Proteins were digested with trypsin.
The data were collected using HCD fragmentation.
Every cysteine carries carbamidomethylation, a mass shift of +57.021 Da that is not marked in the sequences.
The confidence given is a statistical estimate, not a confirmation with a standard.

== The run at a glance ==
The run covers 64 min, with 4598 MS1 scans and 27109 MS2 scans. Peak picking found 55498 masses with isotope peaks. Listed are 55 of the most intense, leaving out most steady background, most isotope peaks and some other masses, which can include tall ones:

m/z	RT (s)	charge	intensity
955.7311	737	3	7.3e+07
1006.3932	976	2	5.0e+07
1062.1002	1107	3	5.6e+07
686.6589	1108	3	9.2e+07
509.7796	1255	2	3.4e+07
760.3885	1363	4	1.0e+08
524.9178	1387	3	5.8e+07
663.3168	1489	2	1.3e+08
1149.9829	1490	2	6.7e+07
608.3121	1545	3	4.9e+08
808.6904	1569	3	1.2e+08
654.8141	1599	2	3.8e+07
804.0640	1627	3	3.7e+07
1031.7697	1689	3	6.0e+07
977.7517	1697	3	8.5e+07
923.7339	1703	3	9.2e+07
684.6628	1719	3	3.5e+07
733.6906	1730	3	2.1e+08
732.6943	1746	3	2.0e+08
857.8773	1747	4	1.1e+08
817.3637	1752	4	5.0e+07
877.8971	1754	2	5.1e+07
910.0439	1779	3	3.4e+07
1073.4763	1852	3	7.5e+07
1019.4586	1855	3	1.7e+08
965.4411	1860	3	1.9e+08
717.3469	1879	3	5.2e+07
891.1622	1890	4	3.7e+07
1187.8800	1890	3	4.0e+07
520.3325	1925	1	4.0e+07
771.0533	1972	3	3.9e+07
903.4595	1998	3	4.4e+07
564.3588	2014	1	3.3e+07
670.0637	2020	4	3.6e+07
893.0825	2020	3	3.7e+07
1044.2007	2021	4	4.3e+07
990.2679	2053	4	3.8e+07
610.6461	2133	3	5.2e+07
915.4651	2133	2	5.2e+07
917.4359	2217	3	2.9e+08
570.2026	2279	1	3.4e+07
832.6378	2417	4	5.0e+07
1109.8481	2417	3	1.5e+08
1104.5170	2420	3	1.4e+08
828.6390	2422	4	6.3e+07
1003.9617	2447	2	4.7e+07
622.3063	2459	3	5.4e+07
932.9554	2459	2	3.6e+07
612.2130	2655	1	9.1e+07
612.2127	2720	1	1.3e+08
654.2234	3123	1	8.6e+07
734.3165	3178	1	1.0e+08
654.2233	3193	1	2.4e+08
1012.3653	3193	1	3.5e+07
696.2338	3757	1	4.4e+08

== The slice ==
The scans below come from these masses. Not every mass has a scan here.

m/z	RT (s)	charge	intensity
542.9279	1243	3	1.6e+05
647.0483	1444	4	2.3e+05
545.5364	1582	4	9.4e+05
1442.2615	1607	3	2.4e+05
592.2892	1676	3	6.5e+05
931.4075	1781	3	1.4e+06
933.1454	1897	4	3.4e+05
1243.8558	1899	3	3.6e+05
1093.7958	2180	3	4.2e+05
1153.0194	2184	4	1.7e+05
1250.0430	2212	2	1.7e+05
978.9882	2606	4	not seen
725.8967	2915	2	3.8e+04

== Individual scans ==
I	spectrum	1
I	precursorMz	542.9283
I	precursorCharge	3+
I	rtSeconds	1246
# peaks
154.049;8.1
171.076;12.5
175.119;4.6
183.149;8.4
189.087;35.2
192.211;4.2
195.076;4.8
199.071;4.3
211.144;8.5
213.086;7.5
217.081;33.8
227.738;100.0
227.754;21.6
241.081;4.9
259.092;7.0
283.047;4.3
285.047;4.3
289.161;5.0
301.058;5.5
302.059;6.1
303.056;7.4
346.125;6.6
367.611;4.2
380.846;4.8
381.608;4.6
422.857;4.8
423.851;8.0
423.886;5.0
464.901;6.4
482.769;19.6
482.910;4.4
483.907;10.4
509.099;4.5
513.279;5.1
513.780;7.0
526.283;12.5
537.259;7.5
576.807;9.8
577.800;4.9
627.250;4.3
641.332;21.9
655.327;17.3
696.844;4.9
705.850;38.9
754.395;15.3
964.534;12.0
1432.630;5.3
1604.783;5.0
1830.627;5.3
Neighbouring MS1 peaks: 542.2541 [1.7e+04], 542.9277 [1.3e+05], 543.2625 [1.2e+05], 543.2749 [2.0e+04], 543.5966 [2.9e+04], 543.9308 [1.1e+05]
Best match: SEEETSPLVTHQNR
Confidence: 0.99
What each peak is: y12^2+ = 705.850; a2 = 189.087; b2 = 217.081; y11^2+ = 641.332; y8^2+ = 482.769; y5 = 655.327; y6 = 754.395; y9^2+ = 526.283; y8 = 964.534; y10^2+ = 576.807; int(PL) = 211.144; int(PL-28) = 183.149; precursor-17^3+ = 537.259; int(EE) = 259.092; b3 = 346.125; y2 = 289.161; y12-18^2+ = 696.844; int(EE-18) = 241.081; y1 = 175.119; b2-18 = 199.071

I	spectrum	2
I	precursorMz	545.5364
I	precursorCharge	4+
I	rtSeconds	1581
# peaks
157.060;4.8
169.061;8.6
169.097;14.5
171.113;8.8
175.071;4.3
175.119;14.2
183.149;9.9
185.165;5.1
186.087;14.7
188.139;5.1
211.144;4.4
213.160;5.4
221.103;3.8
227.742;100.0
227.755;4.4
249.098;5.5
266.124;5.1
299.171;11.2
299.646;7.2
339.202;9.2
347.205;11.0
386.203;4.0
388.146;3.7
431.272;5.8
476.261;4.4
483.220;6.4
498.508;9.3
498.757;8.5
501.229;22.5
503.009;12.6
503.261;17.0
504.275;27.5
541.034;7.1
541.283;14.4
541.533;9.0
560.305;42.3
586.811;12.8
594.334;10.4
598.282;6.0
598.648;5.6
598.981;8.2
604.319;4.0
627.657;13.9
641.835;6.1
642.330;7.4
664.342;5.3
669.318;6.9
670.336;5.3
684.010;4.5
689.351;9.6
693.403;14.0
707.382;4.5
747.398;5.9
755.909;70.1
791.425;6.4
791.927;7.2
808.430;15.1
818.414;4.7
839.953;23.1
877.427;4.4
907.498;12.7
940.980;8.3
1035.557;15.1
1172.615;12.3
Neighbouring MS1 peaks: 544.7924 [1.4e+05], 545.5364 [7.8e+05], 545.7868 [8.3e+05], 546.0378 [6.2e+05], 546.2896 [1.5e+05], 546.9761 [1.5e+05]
Best match: LGQSDPAPLQHQVDVYQKR
Confidence: 0.99
What each peak is: y12^2+ = 755.909; y14^3+ = 560.305; y12^3+ = 504.275; y14^2+ = 839.953; b5 = 501.229; y17^4+ isotope = 503.261; y8 = 1035.557; y6 = 808.430; int(GQ) = 186.087; int(PA) = 169.097; precursor-17^4+ = 541.283; y1 = 175.119; y5 = 693.403; y16^3+ = 627.657; y9^2+ = 586.811; y7 = 907.498; y17^4+ = 503.009; y9 = 1172.615; b3 = 299.171; y5^2+ = 347.205; y4 = 594.334; int(PL-28) = 183.149; y18^3+ = 689.351; int(PLQ) = 339.202; precursor-17^4+ isotope = 541.533; b2 = 171.113; y16^2+ = 940.980; y15^3+ isotope = 598.981; y10-17^2+ = 642.330; y13^2+ isotope = 791.927; precursor-18^4+ = 541.034; b7 = 669.318; b5-18 = 483.220; y13^2+ = 791.425; y10-18^2+ = 641.835; b6 = 598.282; y12-17^2+ = 747.398; y3 = 431.272; y15^3+ = 598.648; int(QH) = 266.124; y11^2+ = 707.382; int(PL) = 211.144; int(PLQH) = 476.261; int(PLQHQ) = 604.319; b4 = 386.203; int(GQSD) = 388.146

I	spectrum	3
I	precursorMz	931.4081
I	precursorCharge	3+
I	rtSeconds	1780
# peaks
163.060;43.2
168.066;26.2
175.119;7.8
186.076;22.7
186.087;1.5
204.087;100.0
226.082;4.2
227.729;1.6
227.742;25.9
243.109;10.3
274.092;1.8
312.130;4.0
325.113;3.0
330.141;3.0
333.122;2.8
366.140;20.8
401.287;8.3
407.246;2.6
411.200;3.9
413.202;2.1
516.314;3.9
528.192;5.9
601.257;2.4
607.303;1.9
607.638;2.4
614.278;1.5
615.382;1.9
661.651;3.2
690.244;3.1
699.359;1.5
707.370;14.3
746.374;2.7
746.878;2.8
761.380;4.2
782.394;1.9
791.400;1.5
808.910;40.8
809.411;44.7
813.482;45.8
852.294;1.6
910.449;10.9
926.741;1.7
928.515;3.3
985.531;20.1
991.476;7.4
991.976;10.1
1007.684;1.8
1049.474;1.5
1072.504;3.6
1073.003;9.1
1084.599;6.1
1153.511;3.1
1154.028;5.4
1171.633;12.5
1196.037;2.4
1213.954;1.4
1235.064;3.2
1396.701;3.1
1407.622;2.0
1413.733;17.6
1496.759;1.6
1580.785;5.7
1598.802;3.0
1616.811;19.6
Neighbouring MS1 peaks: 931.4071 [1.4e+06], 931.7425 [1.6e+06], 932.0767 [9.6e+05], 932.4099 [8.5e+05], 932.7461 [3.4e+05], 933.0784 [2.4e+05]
Best match: N(+1378.48)QSVGDPTVDLIR
Confidence: 0.90
What each peak is: ox HexNAc = 204.087; y7 = 813.482; Y1^2+ isotope = 809.411; Y1^2+ = 808.910; ox HexNAc-2H2O = 168.066; ox HexNAc-H2O = 186.076; ox HexHexNAc = 366.140; y9 = 985.531; Y1 = 1616.811; Y0 = 1413.733; Y0^2+ = 707.370; y11 = 1171.633; Y2^2+ = 910.449; b2 = 243.109; Y3^2+ isotope = 991.976; Y4^2+ isotope = 1073.003; y3 = 401.287; y1 = 175.119; Y3^2+ = 991.476; y10 = 1084.599; ox Hex2HexNAc = 528.192; b2-17 = 226.082; b3-18 = 312.130; y4 = 516.314; b4-18 = 411.200; Y4^2+ = 1072.504; y8 = 928.515; b3 = 330.141; y7^2+ = 407.246; b6 = 601.257; Y2^3+ isotope = 607.638; int(DPTV) = 413.202; Y2^3+ = 607.303; y5 = 615.382

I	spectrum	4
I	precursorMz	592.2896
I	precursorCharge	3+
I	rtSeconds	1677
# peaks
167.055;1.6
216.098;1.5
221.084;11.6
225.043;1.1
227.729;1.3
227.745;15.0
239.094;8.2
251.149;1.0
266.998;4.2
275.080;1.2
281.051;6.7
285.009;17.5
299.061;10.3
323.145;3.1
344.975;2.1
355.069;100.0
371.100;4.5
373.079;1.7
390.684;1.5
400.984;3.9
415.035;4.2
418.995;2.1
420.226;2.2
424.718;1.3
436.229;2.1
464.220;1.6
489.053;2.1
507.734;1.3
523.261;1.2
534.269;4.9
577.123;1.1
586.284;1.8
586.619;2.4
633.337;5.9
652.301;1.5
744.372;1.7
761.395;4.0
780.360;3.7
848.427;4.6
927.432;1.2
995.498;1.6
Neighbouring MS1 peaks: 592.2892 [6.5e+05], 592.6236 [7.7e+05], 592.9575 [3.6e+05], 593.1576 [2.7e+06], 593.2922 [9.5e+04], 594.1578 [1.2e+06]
Best match: GQHLSEQFSQVNCLK
Confidence: 0.99
What each peak is: y5 = 633.337; y4 = 534.269; y7 = 848.427; y6 = 761.395; b7 = 780.360; b3 = 323.145; precursor-18^3+ isotope = 586.619; y3 = 420.226; b4 = 436.229; precursor-18^3+ = 586.284; y6-17 = 744.372; b8^2+ = 464.220; y8 = 995.498; b6 = 652.301; b7^2+ = 390.684; b9^2+ = 507.734; y7^2+ = 424.718; b8 = 927.432; b5 = 523.261

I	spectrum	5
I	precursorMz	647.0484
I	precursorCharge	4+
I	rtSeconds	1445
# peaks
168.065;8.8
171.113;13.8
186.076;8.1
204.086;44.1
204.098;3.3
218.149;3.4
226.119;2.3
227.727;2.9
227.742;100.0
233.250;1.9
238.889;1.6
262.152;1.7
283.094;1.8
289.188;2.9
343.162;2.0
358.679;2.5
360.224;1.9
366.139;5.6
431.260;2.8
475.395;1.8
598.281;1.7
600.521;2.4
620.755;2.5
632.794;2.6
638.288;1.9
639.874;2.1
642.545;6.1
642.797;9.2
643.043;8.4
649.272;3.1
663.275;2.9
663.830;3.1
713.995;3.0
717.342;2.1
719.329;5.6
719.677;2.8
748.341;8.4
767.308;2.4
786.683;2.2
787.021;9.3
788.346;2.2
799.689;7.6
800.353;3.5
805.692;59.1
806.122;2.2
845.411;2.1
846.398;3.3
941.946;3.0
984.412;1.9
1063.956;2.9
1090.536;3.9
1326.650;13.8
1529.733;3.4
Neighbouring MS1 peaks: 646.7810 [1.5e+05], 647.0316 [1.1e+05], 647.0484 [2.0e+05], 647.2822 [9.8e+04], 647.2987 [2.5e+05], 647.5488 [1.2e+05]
Best match: GLGDSGSEGHSSLSSHSNSEELAAAAK
Confidence: 0.90
What each peak is: y25^3+ = 805.692; b2 = 171.113; precursor-17^4+ = 642.797; y23^3+ = 748.341; precursor-17^4+ isotope = 643.043; precursor-18^4+ = 642.545; y22^3+ = 719.329; y11 = 1090.536; y2 = 218.149; y19^2+ = 941.946; y3 = 289.188; y5 = 431.260; y26^4+ = 632.794; y24^3+ = 786.683; b4 = 343.162; y4 = 360.224

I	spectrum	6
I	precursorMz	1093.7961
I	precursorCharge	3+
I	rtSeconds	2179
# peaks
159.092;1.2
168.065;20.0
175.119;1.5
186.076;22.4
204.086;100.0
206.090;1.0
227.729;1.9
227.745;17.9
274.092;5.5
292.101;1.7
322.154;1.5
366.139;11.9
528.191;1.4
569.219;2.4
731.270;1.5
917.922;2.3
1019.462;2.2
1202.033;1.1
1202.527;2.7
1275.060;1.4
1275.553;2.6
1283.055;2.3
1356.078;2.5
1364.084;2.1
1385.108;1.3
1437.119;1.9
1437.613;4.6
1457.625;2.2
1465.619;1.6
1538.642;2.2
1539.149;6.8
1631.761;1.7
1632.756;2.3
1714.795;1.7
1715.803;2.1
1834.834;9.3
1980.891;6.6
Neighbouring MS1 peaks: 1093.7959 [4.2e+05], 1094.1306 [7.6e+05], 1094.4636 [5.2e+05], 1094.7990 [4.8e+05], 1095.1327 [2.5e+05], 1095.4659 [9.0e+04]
Best match: none found

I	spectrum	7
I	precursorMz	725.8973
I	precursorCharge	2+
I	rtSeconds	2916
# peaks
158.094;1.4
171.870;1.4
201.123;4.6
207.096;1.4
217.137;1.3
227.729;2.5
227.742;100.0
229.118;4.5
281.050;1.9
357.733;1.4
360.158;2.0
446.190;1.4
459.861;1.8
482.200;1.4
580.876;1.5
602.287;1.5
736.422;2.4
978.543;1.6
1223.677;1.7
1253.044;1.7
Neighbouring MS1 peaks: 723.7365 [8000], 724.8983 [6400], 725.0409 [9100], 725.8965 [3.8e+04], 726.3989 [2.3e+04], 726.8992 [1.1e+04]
Best match: VEMLEIIEAIYK
Confidence: 0.90
What each peak is: a2 = 201.123; b2 = 229.118; y6 = 736.422; b3 = 360.158; y8 = 978.543; b5 = 602.287

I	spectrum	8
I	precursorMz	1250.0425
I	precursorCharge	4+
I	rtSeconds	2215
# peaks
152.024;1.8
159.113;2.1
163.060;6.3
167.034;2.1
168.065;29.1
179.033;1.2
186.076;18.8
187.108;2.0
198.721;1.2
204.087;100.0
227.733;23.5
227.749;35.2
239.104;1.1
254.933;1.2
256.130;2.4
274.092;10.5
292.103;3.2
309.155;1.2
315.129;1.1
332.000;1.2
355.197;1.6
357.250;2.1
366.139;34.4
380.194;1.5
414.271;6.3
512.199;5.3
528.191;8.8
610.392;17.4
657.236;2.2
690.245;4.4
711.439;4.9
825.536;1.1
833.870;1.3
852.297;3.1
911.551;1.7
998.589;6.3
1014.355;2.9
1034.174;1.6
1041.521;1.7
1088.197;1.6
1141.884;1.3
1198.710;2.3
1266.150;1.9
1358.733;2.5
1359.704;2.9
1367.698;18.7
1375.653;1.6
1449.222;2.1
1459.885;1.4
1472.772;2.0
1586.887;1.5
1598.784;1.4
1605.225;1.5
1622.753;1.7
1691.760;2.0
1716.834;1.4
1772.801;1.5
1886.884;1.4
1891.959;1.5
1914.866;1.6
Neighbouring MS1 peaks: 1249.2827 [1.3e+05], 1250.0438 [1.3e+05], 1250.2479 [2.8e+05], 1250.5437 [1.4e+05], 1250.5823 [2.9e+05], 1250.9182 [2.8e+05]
Best match: SVSVAAGDSATLN(+2463.84)CTVSSLTPVGPIK selected as M+2
Confidence: 0.90
What each peak is: ox HexNAc = 204.087; ox HexHexNAc = 366.139; ox HexNAc-2H2O = 168.065; ox HexNAc-H2O = 186.076; Y1^2+ = 1367.698; y6 = 610.392; ox NeuAc-H2O = 274.092; ox Hex2HexNAc = 528.191; y10 = 998.589; y4 = 414.271; ox HexHexNAcFuc = 512.199; y7 = 711.439; ox NeuAc = 292.103; y13 = 1358.733; b3-18 = 256.130; y12 = 1198.710; ox HexHexNAcNeuAc = 657.236; a2 = 159.113; y3 = 357.250; y14 = 1472.772; b2 = 187.108; Y0^2+ = 1266.150; y9 = 911.551; b12-18 = 1041.521; b4-18 = 355.197; Y5^3+ = 1141.884; int(AAGD) = 315.129

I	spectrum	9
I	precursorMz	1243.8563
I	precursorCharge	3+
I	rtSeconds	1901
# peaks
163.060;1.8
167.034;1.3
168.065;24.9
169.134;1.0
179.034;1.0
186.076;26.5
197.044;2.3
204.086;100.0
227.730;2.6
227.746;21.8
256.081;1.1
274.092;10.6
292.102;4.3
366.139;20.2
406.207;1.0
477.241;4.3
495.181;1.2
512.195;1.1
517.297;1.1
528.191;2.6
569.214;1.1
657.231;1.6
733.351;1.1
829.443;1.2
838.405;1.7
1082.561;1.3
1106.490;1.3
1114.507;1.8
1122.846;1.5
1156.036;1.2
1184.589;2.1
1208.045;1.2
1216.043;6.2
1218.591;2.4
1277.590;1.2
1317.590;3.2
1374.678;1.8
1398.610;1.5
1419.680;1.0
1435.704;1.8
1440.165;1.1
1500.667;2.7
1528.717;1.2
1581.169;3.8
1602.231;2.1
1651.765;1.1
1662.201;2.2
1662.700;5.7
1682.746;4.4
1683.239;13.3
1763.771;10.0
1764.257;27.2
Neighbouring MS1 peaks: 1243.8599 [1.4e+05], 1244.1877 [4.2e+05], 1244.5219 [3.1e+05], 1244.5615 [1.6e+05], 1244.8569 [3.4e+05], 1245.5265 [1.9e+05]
Best match: AMNSSSFEGVSGHVVFDASGSR plus an N-glycan near 1502 Da; its composition is open
Confidence: 0.90
What each peak is: ox HexNAc = 204.086; ox HexNAc-H2O = 186.076; ox HexNAc-2H2O = 168.065; ox HexHexNAc = 366.139; Y1^2+ = 1216.043; y5 = 477.241; Y2^2+ = 1317.590; ox Hex2HexNAc = 528.191; y12 = 1218.591; y14 = 1374.678; y8 = 838.405; Y3^2+ = 1398.610; y4 = 406.207

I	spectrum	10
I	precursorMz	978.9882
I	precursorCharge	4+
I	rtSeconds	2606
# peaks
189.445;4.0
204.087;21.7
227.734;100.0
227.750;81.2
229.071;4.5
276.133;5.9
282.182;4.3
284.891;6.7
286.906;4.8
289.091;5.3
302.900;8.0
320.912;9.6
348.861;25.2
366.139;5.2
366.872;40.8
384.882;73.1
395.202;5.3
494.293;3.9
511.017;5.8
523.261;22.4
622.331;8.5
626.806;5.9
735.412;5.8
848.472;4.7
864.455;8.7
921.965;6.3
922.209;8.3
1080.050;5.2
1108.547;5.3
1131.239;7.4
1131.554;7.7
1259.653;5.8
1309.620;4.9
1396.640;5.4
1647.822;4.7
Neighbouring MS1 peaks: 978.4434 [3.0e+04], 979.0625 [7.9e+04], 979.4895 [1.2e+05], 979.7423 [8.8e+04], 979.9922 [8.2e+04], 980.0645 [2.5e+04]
Best match: FQLSEGPSKPSPLVVQFTSEGSTLSGCDIELVGAGYR
Confidence: 0.90
What each peak is: y5 = 523.261; y8 = 864.455; y6 = 622.331; b2 = 276.133; y11^2+ = 626.806; y7 = 735.412; y13 = 1396.640; y3 = 395.202; b20^2+ = 1080.050; y12 = 1309.620

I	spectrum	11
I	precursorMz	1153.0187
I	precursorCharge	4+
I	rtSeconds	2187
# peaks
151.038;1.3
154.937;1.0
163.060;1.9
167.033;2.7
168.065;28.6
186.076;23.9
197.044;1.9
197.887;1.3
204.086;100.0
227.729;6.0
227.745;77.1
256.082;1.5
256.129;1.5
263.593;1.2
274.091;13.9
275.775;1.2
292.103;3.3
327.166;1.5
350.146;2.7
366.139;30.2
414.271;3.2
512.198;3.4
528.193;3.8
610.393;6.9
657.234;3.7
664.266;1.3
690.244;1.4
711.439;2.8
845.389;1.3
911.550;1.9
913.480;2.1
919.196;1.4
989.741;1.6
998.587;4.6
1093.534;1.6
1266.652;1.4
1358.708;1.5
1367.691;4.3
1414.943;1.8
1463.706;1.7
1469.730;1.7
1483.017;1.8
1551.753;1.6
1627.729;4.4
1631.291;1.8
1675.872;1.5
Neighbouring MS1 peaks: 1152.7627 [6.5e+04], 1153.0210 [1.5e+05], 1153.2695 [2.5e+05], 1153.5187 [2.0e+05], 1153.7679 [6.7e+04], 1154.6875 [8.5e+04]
Best match: SVSVAAGDSATLNCTVSSLTPVGPIK with an N-glycan of about 2077 Da, composition not settled, taking the precursor as the M+1 isotope peak
Confidence: 0.90
What each peak is: ox HexNAc = 204.086; ox HexHexNAc = 366.139; ox HexNAc-2H2O = 168.065; ox HexNAc-H2O = 186.076; y6 = 610.393; y10 = 998.587; Y1^2+ = 1367.691; ox Hex2HexNAc = 528.193; ox HexHexNAcFuc = 512.198; y4 = 414.271; y7 = 711.439; y9 = 911.550; Y4^2+ = 1631.291; b3-18 = 256.129; b10 = 845.389

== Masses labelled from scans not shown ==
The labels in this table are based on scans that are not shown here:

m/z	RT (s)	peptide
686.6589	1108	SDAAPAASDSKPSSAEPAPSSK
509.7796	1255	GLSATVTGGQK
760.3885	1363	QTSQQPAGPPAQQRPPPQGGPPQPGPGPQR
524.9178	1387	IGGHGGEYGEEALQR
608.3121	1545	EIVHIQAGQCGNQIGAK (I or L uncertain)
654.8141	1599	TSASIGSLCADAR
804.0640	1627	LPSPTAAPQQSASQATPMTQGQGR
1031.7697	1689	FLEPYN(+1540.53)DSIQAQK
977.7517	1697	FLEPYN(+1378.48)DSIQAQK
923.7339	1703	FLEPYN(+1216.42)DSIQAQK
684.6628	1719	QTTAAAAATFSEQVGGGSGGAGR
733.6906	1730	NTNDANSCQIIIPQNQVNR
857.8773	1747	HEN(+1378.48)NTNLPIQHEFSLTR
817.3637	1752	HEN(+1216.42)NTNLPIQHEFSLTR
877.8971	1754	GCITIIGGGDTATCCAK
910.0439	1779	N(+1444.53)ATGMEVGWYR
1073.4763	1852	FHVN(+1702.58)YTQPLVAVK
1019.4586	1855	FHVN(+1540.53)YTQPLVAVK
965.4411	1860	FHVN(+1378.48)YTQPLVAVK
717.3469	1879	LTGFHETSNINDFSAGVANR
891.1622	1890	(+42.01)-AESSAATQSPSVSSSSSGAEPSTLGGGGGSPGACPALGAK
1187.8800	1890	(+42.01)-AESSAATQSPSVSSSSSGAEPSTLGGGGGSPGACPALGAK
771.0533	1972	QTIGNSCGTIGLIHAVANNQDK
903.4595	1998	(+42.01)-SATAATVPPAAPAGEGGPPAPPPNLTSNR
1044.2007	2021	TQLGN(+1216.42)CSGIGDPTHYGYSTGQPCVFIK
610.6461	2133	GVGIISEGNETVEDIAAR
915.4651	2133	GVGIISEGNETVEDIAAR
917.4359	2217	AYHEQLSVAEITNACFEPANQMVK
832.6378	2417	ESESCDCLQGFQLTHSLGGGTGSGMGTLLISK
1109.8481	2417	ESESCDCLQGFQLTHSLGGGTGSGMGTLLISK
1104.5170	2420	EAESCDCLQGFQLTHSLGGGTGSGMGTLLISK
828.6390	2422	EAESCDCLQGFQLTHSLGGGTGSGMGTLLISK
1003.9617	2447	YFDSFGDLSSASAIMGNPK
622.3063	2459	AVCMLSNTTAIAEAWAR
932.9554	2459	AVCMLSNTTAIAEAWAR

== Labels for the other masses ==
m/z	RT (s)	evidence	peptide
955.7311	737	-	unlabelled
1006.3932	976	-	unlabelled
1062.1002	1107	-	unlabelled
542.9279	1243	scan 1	SEEETSPLVTHQNR
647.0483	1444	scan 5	GLGDSGSEGHSSLSSHSNSEELAAAAK
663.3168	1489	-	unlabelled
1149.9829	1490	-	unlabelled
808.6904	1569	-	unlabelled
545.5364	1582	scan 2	LGQSDPAPLQHQVDVYQKR
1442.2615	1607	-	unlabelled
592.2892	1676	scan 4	GQHLSEQFSQVNCLK
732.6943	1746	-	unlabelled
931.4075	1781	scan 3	N(+1378.48)QSVGDPTVDLIR
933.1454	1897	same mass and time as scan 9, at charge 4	AMNSSSFEGVSGHVVFDASGSR plus an N-glycan near 1502 Da; its composition is open
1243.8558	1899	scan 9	AMNSSSFEGVSGHVVFDASGSR carrying about 1502 Da of N-glycan of unsettled composition
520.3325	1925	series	probably an ethoxylated polymer, one of a series with steps of C2H4O
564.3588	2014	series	probably an ethoxylated polymer, one of a series with steps of C2H4O
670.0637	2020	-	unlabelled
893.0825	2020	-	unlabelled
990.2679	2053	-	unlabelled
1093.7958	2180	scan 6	unlabelled
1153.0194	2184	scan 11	SVSVAAGDSATLNCTVSSLTPVGPIK, glycosylated (about 2077 Da of glycan, composition uncertain), taking the precursor as the M+1 isotope peak
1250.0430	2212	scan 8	SVSVAAGDSATLN(+2463.84)CTVSSLTPVGPIK selected as M+2
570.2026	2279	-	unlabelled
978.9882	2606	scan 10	FQLSEGPSKPSPLVVQFTSEGSTLSGCDIELVGAGYR
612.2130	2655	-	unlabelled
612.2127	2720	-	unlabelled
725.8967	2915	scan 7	VEMLEIIEAIYK
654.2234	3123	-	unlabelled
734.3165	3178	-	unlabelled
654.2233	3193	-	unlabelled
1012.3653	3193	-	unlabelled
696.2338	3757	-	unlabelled